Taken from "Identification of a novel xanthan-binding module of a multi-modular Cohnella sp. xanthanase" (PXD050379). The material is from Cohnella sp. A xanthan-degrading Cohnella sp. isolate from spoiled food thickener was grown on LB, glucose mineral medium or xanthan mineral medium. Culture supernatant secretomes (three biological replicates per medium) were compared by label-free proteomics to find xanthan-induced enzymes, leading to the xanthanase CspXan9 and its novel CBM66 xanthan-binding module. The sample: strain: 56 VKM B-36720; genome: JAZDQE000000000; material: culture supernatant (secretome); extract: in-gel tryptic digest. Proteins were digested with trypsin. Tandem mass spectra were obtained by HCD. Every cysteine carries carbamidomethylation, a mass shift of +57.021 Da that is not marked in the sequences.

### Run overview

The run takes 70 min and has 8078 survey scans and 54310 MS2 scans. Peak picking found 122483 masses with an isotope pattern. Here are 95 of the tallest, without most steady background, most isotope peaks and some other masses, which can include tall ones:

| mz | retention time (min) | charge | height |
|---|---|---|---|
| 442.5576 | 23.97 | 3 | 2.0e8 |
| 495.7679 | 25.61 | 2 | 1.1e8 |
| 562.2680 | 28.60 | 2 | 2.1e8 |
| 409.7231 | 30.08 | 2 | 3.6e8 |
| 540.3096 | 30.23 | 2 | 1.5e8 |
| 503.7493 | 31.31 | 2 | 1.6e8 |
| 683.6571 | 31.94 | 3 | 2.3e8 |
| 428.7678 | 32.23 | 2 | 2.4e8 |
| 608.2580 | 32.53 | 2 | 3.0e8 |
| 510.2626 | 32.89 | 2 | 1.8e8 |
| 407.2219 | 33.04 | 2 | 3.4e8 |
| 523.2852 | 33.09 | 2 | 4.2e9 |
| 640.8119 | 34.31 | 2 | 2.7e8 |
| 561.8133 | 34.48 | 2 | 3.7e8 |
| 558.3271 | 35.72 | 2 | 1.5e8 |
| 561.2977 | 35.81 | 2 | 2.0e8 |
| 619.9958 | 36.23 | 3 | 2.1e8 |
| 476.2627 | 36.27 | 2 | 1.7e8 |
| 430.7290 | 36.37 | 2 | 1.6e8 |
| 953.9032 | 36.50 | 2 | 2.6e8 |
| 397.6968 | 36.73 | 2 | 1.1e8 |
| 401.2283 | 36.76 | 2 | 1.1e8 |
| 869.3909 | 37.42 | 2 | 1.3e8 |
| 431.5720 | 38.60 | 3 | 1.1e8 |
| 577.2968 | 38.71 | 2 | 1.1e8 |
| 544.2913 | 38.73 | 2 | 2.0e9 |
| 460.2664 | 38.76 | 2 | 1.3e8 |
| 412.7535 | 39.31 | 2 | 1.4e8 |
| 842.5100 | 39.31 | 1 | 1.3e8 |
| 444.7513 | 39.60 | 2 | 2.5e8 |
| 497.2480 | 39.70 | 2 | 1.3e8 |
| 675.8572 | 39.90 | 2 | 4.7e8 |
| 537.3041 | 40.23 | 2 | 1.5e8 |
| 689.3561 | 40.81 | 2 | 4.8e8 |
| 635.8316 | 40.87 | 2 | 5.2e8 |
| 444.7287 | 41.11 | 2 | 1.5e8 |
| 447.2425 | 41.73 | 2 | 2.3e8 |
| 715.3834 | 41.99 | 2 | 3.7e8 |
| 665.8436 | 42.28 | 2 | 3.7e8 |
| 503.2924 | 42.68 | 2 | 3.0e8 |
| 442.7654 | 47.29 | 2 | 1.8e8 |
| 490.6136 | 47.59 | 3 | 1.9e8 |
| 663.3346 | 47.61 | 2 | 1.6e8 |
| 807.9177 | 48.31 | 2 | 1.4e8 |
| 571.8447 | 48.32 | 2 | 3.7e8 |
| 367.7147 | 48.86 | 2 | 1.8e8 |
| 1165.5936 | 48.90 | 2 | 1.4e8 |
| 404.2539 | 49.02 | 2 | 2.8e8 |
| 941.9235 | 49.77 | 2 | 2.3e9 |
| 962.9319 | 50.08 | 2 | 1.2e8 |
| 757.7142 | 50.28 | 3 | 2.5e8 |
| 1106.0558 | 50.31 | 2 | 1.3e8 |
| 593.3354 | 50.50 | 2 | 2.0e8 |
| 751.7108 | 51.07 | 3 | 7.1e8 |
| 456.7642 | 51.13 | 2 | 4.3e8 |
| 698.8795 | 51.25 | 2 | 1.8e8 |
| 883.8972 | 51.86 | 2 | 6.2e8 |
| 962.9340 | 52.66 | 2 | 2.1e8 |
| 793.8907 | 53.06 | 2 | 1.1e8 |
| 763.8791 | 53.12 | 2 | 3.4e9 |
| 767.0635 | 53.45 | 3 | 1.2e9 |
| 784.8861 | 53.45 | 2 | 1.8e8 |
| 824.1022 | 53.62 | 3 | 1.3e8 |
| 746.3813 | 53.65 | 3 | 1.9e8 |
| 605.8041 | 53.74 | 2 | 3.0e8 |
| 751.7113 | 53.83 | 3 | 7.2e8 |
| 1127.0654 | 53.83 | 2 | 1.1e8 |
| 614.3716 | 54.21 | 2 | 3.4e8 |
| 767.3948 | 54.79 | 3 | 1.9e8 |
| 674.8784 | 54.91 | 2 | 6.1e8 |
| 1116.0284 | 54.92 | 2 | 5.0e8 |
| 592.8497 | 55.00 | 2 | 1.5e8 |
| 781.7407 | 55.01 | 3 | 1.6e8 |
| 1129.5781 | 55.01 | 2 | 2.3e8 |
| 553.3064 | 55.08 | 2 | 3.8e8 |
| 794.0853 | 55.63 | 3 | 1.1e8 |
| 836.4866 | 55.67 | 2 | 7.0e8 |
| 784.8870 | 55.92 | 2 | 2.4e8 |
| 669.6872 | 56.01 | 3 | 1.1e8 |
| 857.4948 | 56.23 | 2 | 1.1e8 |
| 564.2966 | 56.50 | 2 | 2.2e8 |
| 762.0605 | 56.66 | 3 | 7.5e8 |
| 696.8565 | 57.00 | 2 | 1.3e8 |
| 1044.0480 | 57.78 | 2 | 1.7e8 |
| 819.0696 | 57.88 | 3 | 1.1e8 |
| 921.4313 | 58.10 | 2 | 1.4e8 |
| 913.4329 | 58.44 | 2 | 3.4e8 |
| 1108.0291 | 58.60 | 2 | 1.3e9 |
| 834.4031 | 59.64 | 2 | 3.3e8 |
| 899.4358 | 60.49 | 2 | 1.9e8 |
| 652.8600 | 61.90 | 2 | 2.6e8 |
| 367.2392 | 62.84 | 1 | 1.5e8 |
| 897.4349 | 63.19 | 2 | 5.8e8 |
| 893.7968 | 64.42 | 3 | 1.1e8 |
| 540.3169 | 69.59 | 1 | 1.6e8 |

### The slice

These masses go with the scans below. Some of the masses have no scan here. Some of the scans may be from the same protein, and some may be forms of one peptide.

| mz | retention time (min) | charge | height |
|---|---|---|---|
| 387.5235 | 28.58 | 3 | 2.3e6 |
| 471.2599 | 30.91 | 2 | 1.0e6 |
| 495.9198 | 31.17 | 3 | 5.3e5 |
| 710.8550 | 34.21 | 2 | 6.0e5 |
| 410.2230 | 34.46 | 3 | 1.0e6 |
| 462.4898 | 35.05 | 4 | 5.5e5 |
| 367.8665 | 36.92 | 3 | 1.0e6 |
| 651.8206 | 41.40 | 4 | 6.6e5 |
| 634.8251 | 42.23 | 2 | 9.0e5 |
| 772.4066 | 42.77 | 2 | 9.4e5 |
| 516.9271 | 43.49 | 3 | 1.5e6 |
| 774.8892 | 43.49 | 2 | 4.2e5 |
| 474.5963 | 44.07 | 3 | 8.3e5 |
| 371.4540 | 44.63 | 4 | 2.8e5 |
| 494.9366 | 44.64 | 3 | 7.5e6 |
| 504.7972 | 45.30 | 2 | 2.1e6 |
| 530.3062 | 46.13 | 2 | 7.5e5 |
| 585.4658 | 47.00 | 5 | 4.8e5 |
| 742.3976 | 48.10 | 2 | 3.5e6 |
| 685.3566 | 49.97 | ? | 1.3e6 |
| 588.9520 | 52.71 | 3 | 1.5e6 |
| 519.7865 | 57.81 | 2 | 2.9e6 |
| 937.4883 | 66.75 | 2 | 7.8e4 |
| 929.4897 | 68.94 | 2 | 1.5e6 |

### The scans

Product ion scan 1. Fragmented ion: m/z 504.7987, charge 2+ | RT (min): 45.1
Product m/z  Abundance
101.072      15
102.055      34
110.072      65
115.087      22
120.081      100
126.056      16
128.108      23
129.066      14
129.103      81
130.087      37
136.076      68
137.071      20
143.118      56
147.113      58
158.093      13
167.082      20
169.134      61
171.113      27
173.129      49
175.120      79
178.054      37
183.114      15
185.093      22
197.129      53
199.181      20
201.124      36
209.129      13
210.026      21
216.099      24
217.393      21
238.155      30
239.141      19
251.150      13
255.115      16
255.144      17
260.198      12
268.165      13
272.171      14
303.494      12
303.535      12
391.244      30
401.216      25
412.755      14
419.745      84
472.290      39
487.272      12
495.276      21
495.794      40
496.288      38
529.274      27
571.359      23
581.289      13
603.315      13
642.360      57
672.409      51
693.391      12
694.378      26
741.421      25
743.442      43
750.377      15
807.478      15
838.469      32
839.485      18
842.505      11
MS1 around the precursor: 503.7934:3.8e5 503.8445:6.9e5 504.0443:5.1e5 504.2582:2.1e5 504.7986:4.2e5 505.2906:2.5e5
Marked peaks:
175.120 → y1
401.216 → y3
529.274 → y4
642.360 → y5
741.421 → y6
419.745 → y7++
171.113 → b2
268.165 → b3
158.093 → y1-NH3
143.118 → a2
495.794 → parent-H2O++
496.288 → parent-NH3++
101.072 → immonium Q
102.055 → immonium E
Sequence: GLPVLQPER
Probability: 95%
Alternatives: none

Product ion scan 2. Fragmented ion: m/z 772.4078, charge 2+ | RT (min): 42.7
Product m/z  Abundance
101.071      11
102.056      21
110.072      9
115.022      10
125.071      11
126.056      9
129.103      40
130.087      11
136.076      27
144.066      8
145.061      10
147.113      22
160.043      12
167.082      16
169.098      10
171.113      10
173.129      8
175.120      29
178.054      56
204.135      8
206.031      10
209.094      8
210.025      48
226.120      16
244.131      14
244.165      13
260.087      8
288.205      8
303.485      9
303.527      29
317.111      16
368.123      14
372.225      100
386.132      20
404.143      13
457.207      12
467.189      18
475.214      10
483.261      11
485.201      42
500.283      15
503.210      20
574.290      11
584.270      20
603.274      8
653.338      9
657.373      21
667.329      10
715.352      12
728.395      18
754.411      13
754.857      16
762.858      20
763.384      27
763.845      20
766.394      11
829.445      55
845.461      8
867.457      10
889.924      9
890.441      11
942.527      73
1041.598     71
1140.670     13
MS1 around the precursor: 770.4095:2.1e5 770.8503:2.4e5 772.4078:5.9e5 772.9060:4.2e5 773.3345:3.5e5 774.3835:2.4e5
Marked peaks:
147.113 → y1
204.135 → y2
372.225 → y4
500.283 → y5
728.395 → y7
829.445 → y8
942.527 → y9
1041.598 → y10
1140.670 → y11
145.061 → b2
260.087 → b3
317.111 → b4
404.143 → b5
503.210 → b6
129.103 → y1-H2O
130.087 → y1-NH3
483.261 → y5-NH3
386.132 → b5-H2O
485.201 → b6-H2O
584.270 → b7-H2O
475.214 → a6
169.098 → PA internal
226.120 → QP internal
244.131 → GSV internal
101.071 → immonium Q
102.056 → immonium E
Sequence: SGDGSVVLTEVQPAGK
Probability: 99%
Alternatives: none

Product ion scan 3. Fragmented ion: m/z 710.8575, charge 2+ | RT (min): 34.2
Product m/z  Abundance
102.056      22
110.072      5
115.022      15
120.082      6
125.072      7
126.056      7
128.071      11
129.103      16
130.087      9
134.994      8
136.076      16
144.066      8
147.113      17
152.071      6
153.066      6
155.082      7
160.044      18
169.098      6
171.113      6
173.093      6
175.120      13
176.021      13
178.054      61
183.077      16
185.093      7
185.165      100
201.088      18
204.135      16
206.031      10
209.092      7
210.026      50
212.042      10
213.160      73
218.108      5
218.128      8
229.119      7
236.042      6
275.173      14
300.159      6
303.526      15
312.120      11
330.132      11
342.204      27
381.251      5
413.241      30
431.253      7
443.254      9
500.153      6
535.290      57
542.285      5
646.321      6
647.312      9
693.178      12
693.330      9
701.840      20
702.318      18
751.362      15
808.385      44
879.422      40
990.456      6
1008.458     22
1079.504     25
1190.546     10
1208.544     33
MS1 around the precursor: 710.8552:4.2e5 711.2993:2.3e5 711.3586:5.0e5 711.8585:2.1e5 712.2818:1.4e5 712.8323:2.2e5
Marked peaks:
147.113 → y1
204.135 → y2
275.173 → y3
535.290 → y5
751.362 → y7
808.385 → y8
879.422 → y9
1008.458 → y10
1079.504 → y11
1208.544 → y12
213.160 → b2
342.204 → b3
413.241 → b4
542.285 → b5
129.103 → y1-H2O
130.087 → y1-NH3
646.321 → y6-H2O
647.312 → y6-NH3
990.456 → y10-H2O
1190.546 → y12-H2O
185.165 → a2
701.840 → parent-H2O++
173.093 → EA-CO internal
183.077 → EA-H2O internal
201.088 → EA internal
229.119 → VE internal
300.159 → VEA internal
312.120 → EAE-H2O internal
330.132 → EAE internal
102.056 → immonium E
136.076 → immonium Y
Sequence: LVEAEAGSEPYAGK
Probability: 99%
Alternatives: none

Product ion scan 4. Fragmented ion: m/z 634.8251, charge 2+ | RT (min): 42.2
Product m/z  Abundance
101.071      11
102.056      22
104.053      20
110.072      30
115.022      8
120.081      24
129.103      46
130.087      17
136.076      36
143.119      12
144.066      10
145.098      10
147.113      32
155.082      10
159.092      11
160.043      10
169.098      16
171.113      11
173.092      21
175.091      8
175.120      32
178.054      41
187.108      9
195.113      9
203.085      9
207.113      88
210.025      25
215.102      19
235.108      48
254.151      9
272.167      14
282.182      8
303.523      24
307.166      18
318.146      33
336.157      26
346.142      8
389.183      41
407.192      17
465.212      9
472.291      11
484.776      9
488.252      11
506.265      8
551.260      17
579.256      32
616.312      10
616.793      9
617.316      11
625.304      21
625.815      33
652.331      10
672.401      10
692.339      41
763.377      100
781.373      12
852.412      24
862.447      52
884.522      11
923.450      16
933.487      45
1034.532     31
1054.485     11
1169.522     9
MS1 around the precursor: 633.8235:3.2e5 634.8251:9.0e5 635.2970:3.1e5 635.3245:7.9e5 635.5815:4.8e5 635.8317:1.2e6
Marked peaks:
147.113 → y1
465.212 → y4
579.256 → y5
692.339 → y6
763.377 → y7
862.447 → y8
933.487 → y9
1034.532 → y10
235.108 → b2
336.157 → b3
407.192 → b4
506.265 → b5
129.103 → y1-H2O
130.087 → y1-NH3
318.146 → b3-H2O
389.183 → b4-H2O
488.252 → b5-H2O
207.113 → a2
625.815 → parent-H2O++
143.119 → AV-CO internal
145.098 → TA-CO internal
155.082 → TA-H2O internal
171.113 → AV internal
173.092 → TA internal
120.081 → immonium F
Sequence: SFTAVAINCASK
Probability: 99%
Alternatives: none

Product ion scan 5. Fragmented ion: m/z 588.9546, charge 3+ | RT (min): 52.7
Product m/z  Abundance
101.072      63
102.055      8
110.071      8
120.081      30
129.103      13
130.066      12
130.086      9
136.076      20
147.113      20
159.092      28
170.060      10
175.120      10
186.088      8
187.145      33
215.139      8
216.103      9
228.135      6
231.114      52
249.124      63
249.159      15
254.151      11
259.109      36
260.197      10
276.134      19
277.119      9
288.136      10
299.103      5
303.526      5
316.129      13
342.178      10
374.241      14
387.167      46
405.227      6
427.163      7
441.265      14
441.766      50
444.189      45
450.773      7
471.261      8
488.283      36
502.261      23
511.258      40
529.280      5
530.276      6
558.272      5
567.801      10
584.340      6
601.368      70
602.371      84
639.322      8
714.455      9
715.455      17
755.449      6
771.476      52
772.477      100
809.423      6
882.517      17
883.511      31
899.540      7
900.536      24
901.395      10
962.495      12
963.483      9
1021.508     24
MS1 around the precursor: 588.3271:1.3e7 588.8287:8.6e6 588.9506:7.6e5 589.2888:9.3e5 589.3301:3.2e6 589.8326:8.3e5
Marked peaks:
175.120 → y1
502.261 → y4
639.322 → y5
809.423 → y7
1021.508 → y9
511.258 → y9++
567.801 → y10++
316.129 → b2
427.163 → b3-H2O
288.136 → a2
102.055 → immonium E
110.071 → immonium H
159.092 → immonium W
Sequence: WEEWLPDGLHPTER
Probability: 90%
Alternatives: none
Probable second peptide in the scan: EFQGILNNLK/2 at m/z 588.33, with y1 147.113, y2 260.197, b2 277.119, y3 374.241, y4 488.283, y5 601.368, y6 714.455, y7 771.476

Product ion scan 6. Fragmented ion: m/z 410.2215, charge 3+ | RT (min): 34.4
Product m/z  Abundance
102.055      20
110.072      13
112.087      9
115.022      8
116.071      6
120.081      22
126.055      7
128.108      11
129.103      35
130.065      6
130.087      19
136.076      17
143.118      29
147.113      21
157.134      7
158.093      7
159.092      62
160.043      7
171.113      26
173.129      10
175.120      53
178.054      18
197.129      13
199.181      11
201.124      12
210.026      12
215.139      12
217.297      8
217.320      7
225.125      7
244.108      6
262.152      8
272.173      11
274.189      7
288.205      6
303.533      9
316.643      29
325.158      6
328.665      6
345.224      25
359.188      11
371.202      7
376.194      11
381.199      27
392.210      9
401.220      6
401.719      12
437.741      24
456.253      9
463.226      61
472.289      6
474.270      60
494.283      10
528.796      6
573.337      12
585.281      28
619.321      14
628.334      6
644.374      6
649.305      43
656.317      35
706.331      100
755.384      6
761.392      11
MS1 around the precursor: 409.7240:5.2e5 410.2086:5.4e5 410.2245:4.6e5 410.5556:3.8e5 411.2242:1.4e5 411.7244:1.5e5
Marked peaks:
175.120 → y1
274.189 → y2
345.224 → y3
474.270 → y4
573.337 → y5
644.374 → y6
359.188 → b3
585.281 → b5
656.317 → b6
328.665 → b6++
755.384 → b7
158.093 → y1-NH3
456.253 → y4-H2O
102.055 → immonium E
112.087 → immonium R-NH3
Sequence: MRAPEAVEAVR
Probability: 99%
Alternatives: none
Probable second peptide in the scan: LGWSNSR/2 at m/z 410.21, with b2 171.113, y2 262.152, y3 376.194, y4 463.226, y5 649.305, y6 706.331

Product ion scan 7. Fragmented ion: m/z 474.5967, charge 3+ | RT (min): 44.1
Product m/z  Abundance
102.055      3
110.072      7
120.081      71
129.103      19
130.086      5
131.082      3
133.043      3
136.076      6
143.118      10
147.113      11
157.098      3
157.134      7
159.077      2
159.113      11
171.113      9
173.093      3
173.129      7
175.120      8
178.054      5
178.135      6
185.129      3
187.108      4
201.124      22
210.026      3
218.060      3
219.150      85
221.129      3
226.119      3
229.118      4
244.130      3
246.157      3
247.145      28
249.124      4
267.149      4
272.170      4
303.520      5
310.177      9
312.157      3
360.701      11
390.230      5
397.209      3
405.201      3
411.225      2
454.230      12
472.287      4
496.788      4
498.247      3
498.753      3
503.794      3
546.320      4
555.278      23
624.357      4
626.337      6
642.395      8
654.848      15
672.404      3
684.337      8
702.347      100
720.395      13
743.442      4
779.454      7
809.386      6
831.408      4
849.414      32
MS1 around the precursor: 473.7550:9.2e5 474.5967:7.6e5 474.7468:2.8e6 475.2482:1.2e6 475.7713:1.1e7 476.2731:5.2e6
Marked peaks:
175.120 → y1
272.170 → y2
642.395 → y6
779.454 → y7
390.230 → y7++
496.788 → y9++
546.320 → y10++
626.337 → y11++
654.848 → y12++
171.113 → b2
143.118 → a2
110.072 → immonium H
133.043 → immonium C(cam)
Sequence: LGCVNVHGSLLPR
Probability: 90%
Alternatives: none

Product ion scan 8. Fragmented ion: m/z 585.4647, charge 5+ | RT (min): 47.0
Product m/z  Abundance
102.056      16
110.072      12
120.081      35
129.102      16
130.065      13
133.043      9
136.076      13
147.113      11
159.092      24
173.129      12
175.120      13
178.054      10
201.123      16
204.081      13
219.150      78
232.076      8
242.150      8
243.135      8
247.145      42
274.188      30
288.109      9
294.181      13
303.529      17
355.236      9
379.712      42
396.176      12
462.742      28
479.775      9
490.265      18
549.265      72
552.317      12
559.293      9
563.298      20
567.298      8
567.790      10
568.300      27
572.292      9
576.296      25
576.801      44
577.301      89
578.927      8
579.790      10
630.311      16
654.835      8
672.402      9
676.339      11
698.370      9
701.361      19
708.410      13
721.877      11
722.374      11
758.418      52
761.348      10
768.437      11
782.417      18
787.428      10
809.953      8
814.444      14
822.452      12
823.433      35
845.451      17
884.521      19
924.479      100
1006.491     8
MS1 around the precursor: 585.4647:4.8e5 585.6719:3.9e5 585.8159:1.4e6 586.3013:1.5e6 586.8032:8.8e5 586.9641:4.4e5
Marked peaks: nothing assigned
Sequence: unassigned

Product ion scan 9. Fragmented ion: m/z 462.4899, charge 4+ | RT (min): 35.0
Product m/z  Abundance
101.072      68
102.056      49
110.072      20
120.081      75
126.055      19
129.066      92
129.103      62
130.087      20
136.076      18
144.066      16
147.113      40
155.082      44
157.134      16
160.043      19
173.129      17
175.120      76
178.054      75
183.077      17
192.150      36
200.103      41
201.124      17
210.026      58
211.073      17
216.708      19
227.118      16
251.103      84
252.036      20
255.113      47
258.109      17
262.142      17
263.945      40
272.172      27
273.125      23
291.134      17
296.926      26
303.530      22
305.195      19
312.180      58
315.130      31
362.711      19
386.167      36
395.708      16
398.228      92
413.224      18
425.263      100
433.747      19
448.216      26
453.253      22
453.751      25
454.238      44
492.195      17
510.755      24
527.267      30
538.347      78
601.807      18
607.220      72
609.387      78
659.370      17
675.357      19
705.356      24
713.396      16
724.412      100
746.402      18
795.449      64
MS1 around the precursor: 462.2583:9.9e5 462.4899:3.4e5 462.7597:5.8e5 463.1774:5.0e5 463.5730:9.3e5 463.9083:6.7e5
Marked peaks:
175.120 → y1
448.216 → y4
395.708 → y7++
510.755 → y9++
102.056 → immonium E
110.072 → immonium H
120.081 → immonium F
Sequence: FSKHDLVTEVDKGSER
Probability: 55%
Alternatives: something unlisted (45%)

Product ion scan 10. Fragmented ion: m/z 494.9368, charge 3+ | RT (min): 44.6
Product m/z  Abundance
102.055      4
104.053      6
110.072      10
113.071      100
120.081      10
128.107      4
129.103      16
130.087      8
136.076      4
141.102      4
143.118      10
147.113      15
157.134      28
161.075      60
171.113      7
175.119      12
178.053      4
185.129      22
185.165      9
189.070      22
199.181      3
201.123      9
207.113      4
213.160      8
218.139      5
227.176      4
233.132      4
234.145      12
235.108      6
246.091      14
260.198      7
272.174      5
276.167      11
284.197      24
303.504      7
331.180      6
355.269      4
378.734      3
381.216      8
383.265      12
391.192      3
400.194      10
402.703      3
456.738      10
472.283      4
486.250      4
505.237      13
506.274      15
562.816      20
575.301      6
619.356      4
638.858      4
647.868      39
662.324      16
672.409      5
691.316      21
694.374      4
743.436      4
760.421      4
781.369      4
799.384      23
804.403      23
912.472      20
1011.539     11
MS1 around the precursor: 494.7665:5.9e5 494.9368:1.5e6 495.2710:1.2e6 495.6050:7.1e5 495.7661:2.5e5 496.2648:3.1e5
Marked peaks:
147.113 → y1
234.145 → y2
381.216 → y3
575.301 → y5
662.324 → y6
799.384 → y7
400.194 → y7++
912.472 → y8
456.738 → y8++
1011.539 → y9
506.274 → y9++
562.816 → y10++
619.356 → y11++
647.868 → y12++
189.070 → b2
246.091 → b3
129.103 → y1-H2O
130.087 → y1-NH3
781.369 → y7-H2O
391.192 → y7-H2O++
638.858 → y12-H2O++
161.075 → a2
143.118 → GL-CO internal
171.113 → GL internal
185.165 → IV-CO internal
199.181 → LI-CO internal
207.113 → FS-CO internal
213.160 → IV internal
227.176 → LI internal
235.108 → FS internal
284.197 → GLI internal
383.265 → GLIV internal
104.053 → immonium M
110.072 → immonium H
120.081 → immonium F
Sequence: GMGLIVLHSGHFSK
Probability: 99%
Alternatives: none

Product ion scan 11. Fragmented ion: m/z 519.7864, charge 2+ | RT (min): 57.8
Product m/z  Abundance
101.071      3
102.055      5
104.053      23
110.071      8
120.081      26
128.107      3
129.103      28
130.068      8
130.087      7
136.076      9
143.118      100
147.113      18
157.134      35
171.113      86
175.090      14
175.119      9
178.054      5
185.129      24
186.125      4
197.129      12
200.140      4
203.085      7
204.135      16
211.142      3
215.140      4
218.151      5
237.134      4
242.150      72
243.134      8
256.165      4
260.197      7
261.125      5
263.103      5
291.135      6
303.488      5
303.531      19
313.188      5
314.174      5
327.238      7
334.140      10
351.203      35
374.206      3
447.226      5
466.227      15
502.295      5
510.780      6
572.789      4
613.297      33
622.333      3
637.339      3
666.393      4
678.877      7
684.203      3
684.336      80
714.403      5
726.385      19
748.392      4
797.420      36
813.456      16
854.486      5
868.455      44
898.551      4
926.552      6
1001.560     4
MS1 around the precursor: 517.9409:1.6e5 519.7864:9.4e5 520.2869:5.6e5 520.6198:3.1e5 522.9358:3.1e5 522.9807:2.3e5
Marked peaks:
147.113 → y1
204.135 → y2
351.203 → y3
466.227 → y4
613.297 → y5
684.336 → y6
797.420 → y7
868.455 → y8
171.113 → b2
242.150 → b3
129.103 → y1-H2O
130.087 → y1-NH3
186.125 → y2-H2O
143.118 → a2
510.780 → parent-H2O++
157.134 → LA-CO internal
185.129 → LA internal
256.165 → ALA internal
263.103 → FD internal
334.140 → AFD internal
447.226 → LAFD internal
120.081 → immonium F
Sequence: GLALAFDFGK
Probability: 99%
Alternatives: none

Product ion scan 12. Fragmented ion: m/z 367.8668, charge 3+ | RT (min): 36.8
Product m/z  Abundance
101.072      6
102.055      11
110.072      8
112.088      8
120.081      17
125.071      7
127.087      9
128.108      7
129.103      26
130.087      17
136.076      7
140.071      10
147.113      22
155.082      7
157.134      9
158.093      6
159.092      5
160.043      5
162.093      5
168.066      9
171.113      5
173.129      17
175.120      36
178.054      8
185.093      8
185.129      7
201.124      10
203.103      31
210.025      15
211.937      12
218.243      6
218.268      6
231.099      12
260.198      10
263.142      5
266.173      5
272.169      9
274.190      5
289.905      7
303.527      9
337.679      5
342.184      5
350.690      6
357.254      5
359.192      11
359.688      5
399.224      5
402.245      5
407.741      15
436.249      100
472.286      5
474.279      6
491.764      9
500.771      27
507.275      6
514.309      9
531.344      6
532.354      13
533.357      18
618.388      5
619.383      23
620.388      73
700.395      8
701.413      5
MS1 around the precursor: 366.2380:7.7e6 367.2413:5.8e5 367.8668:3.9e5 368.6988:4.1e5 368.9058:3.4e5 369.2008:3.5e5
Marked peaks:
175.120 → y1
531.344 → y4
266.173 → y4++
407.741 → y6++
436.249 → y7++
500.771 → y8++
231.099 → b2
158.093 → y1-NH3
514.309 → y4-NH3
700.395 → y5-NH3
399.224 → y6-NH3++
491.764 → y8-H2O++
203.103 → a2
102.055 → immonium E
112.088 → immonium R-NH3
159.092 → immonium W
Sequence: TEGPWSIRR
Probability: 90%
Alternatives: none

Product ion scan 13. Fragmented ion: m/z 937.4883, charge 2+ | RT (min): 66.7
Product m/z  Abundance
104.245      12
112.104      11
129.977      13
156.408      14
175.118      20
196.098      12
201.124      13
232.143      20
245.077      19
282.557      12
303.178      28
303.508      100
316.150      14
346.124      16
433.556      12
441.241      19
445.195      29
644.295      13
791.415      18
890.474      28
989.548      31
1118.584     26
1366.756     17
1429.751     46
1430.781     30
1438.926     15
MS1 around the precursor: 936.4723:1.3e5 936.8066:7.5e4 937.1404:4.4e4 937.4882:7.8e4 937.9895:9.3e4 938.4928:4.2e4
Marked peaks:
175.118 → y1
232.143 → y2
303.178 → y3
791.415 → y7
890.474 → y8
989.548 → y9
1118.584 → y10
1429.751 → y13
201.124 → b2
316.150 → b3
445.195 → b4
245.077 → DE internal
346.124 → TDE internal
Sequence: VTDEPTLEVVEM(+15.99)VLAGR
Probability: 99%
Alternatives: none

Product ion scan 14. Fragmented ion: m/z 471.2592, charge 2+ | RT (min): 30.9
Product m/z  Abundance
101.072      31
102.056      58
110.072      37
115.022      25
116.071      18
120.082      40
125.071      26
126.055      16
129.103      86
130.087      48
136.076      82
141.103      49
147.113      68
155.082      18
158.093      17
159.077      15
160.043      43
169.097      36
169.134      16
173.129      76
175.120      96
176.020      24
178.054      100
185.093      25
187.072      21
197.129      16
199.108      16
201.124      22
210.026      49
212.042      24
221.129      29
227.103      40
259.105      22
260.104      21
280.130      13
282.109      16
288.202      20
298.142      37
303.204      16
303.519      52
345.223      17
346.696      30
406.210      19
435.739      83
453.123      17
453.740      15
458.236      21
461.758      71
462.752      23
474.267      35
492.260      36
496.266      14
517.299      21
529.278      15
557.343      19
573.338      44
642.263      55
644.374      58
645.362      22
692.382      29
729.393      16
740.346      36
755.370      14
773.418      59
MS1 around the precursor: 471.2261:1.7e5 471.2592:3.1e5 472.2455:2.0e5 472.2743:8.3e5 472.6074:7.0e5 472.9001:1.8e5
Against scan 6, the neutral mass is about 287.14 Da lighter. Shared peaks include that scan's y1, y3, y4, y5 and y6. Moved by the same mass: that scan's b5 to 298.142 (b3 here).
Marked peaks:
175.120 → y1
345.223 → y3
474.267 → y4
573.338 → y5
644.374 → y6
773.418 → y7
435.739 → y8++
169.097 → b2
298.142 → b3
158.093 → y1-NH3
280.130 → b3-H2O
141.103 → a2
102.056 → immonium E
Sequence: APEAVEAVR
Probability: 99%
Alternatives: none

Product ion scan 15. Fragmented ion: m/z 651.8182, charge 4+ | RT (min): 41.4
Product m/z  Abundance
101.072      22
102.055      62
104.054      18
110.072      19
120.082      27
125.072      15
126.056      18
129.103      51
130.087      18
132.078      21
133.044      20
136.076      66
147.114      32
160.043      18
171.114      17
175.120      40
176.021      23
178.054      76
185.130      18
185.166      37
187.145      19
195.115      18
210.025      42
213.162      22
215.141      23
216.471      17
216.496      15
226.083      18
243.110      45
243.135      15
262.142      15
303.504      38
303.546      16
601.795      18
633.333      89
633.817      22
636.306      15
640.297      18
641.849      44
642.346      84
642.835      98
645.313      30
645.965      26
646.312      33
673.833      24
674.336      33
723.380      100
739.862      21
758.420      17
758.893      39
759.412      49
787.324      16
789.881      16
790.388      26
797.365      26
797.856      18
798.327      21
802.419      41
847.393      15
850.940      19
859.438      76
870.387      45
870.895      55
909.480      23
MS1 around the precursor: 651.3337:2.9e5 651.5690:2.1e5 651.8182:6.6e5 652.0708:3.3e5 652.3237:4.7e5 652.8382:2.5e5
Marked peaks:
175.120 → y1
641.849 → y11++
723.380 → y12++
758.893 → y13++
802.419 → y14++
859.438 → y15++
243.110 → b2
787.324 → b7
633.333 → y11-NH3++
226.083 → b2-NH3
101.072 → immonium Q
102.055 → immonium E
110.072 → immonium H
136.076 → immonium Y
642.346 → y11++ isotope
Sequence: NQNTAEEVNSAYTEAHSIDVVRR as its M+1 isotope
Probability: 85%
Alternatives: NQN(+0.98)TAEEVNSAYTEAHSIDVVRR (5%)

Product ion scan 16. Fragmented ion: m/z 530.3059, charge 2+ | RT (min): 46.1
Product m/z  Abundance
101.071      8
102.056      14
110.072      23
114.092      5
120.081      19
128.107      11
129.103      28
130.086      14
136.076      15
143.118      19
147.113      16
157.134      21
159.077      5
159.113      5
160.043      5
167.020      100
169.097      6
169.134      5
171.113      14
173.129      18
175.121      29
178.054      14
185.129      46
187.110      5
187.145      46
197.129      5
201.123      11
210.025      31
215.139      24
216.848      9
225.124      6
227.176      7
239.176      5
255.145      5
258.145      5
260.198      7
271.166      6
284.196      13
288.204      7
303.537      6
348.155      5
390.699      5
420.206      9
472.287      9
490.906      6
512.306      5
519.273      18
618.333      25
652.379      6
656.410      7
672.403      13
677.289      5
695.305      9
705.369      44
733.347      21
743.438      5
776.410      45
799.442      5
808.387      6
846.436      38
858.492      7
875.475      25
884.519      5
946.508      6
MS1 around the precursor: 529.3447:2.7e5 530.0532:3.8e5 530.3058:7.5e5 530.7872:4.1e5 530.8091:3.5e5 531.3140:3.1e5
Marked peaks:
175.121 → y1
420.206 → y3
519.273 → y4
618.333 → y5
705.369 → y6
776.410 → y7
875.475 → y8
946.508 → y9
185.129 → b2
284.196 → b3
157.134 → a2
258.145 → VAS internal
Sequence: LAVASVVMNR
Probability: 99%
Alternatives: none

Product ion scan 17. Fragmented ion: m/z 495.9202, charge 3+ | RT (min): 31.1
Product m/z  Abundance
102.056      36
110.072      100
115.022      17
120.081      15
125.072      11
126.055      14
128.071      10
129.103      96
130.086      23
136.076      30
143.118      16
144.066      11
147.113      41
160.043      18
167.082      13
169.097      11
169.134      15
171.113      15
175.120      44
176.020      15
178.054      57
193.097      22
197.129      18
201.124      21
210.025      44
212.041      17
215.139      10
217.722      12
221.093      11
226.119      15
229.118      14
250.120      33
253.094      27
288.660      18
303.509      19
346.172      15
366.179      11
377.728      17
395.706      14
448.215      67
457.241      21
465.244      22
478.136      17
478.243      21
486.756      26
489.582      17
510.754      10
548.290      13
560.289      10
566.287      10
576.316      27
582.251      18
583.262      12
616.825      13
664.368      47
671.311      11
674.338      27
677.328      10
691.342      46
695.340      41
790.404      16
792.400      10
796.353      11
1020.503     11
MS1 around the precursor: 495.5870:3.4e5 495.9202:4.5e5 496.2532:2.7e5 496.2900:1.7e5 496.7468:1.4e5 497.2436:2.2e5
Marked peaks:
175.120 → y1
448.215 → y4
576.316 → y5
288.660 → y5++
691.342 → y6
346.172 → y6++
790.404 → y7
395.706 → y7++
1020.503 → y9
510.754 → y9++
560.289 → y10++
616.825 → y11++
674.338 → y12++
253.094 → b2
366.179 → b3
465.244 → b4
566.287 → b5
695.340 → b6
548.290 → b5-H2O
677.328 → b6-H2O
489.582 → parent-H2O+++
102.056 → immonium E
110.072 → immonium H
Sequence: HDLVTEVDKGSER as its M+1 isotope
Probability: 99%
Alternatives: none

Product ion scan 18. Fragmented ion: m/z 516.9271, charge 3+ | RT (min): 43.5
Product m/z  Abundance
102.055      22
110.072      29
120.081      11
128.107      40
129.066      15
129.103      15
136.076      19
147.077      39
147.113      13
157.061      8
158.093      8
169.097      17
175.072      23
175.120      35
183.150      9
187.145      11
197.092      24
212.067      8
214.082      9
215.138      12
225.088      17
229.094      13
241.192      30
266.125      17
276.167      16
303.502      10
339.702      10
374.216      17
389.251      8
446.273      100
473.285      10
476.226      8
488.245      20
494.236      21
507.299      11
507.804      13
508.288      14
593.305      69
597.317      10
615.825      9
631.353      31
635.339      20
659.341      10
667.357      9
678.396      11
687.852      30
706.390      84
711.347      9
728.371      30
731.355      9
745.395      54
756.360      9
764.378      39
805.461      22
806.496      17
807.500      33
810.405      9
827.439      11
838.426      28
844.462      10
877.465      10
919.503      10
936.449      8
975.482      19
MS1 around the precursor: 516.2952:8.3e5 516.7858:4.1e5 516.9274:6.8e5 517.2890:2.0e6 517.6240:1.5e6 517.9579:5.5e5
Marked peaks:
175.120 → y1
374.216 → y4
473.285 → y5
838.426 → y8
975.482 → y9
488.245 → y9++
615.825 → y12++
659.341 → y13++
687.852 → y14++
175.072 → b2
711.347 → b8
158.093 → y1-NH3
157.061 → b2-H2O
214.082 → b3-H2O
147.077 → a2
110.072 → immonium H
136.076 → immonium Y
Sequence: SSGSAALHMAYVAAGR
Probability: 99%
Alternatives: none

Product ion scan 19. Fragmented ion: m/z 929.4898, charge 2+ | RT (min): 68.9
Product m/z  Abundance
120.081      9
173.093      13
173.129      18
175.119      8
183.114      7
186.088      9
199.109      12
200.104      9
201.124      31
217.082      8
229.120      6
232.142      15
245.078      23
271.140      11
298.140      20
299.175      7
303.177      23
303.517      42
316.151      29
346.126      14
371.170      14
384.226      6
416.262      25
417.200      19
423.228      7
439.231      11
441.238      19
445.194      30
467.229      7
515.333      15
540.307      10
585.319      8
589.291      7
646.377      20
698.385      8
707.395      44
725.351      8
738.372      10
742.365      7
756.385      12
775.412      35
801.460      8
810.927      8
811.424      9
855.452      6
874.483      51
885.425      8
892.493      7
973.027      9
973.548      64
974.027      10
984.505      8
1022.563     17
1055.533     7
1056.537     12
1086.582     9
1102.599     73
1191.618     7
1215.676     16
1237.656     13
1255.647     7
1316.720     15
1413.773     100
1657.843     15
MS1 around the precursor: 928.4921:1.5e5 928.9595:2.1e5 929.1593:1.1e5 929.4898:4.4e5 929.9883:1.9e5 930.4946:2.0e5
Compared with scan 13, the neutral mass is about 16.00 Da lighter. Recurring here: that scan's b2, b3, b4, y1, y2 and y3. Moved by the same mass: scan 13's y7 to 775.412, y8 to 874.483, y9 to 973.548, y10 to 1102.599, y13 to 1413.773.
Marked peaks:
175.119 → y1
232.142 → y2
303.177 → y3
416.262 → y4
515.333 → y5
646.377 → y6
775.412 → y7
874.483 → y8
973.548 → y9
1102.599 → y10
1215.676 → y11
1316.720 → y12
1413.773 → y13
707.395 → y13++
1657.843 → y15
201.124 → b2
316.151 → b3
445.194 → b4
756.385 → b7
885.425 → b8
984.505 → b9
698.385 → y13-H2O++
183.114 → b2-H2O
298.140 → b3-H2O
738.372 → b7-H2O
173.129 → a2
417.200 → a4
199.109 → PT internal
217.082 → TD internal
229.120 → EV internal
245.078 → DE internal
346.126 → TDE internal
441.238 → EPTL internal
540.307 → PTLEV internal
Sequence: VTDEPTLEVVEMVLAGR
Probability: 99%
Alternatives: none

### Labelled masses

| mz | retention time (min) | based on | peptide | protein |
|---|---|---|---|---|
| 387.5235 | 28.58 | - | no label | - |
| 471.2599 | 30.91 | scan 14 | APEAVEAVR | fmt |
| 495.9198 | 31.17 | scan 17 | HDLVTEVDKGSER as its M+1 isotope | Inositol-1-monophosphatase (A0ABT6TN08) |
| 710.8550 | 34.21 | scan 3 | LVEAEAGSEPYAGK | Cell wall hydrolase (A0ABT6TQA4) |
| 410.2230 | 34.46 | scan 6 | MRAPEAVEAVR | fmt |
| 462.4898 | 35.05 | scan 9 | FSKHDLVTEVDKGSER (uncertain) | Inositol-1-monophosphatase (A0ABT6TN08), if the peptide is right |
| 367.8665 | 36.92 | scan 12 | TEGPWSIRR | SGNH/GDSL hydrolase family protein (A0ABT6TLL5) |
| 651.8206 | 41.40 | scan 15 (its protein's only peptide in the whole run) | NQNTAEEVNSAYTEAHSIDVVRR as its M+1 isotope | lipoate--protein ligase (A0ABT6TEN5) (rests on one peptide) |
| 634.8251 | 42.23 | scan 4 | SFTAVAINCASK | Inositol-1-monophosphatase (A0ABT6TN08) |
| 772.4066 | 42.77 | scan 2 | SGDGSVVLTEVQPAGK | fmt |
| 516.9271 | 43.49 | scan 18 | SSGSAALHMAYVAAGR | Inositol-1-monophosphatase (A0ABT6TN08) |
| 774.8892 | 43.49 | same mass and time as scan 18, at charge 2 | SSGSAALHMAYVAAGR | Inositol-1-monophosphatase (A0ABT6TN08) |
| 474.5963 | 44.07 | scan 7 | LGCVNVHGSLLPR | fmt |
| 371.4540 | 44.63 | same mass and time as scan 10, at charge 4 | GMGLIVLHSGHFSK | ThuA domain-containing protein (A0ABT6TKL2) |
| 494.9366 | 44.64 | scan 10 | GMGLIVLHSGHFSK | ThuA domain-containing protein (A0ABT6TKL2) |
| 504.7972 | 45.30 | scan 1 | GLPVLQPER | fmt |
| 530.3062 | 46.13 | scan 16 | LAVASVVMNR | Cell wall hydrolase (A0ABT6TQA4) |
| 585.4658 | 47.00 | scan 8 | no label | - |
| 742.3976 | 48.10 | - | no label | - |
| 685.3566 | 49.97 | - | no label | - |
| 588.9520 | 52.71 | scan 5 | WEEWLPDGLHPTER | SGNH/GDSL hydrolase family protein (A0ABT6TLL5) |
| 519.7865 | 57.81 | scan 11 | GLALAFDFGK | SGNH/GDSL hydrolase family protein (A0ABT6TLL5) |
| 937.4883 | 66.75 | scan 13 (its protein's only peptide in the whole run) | VTDEPTLEVVEM(+15.99)VLAGR | argB (rests on one peptide) |
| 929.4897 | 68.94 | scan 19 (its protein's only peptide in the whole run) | VTDEPTLEVVEMVLAGR | argB (rests on one peptide) |

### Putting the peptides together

- Scans 1, 2, 6, 7 and 14: 5 peptides of Methionyl-tRNA formyltransferase (fmt, A0ABT6TI61, Cohnella hashimotonis). These scans cover residues 58-77, 103-115 and 283-298 of its 319 residues.
- Scans 3 and 16: 2 peptides of Cell wall hydrolase (KB449_27450, A0ABT6TQA4, Cohnella hashimotonis). These scans cover residues 227-250 of its 332 residues.
- Scans 4, 17 and 18: 3 peptides of Inositol-1-monophosphatase (KB449_25045, A0ABT6TN08, Cohnella hashimotonis). These scans cover residues 12-23, 45-57 and 202-217 of its 278 residues. Scan 9 may belong here too.
- Scans 5, 11 and 12: 3 peptides of SGNH/GDSL hydrolase family protein (KB449_17740, A0ABT6TLL5, Cohnella hashimotonis). These scans cover residues 186-199, 256-264 and 292-301 of its 374 residues.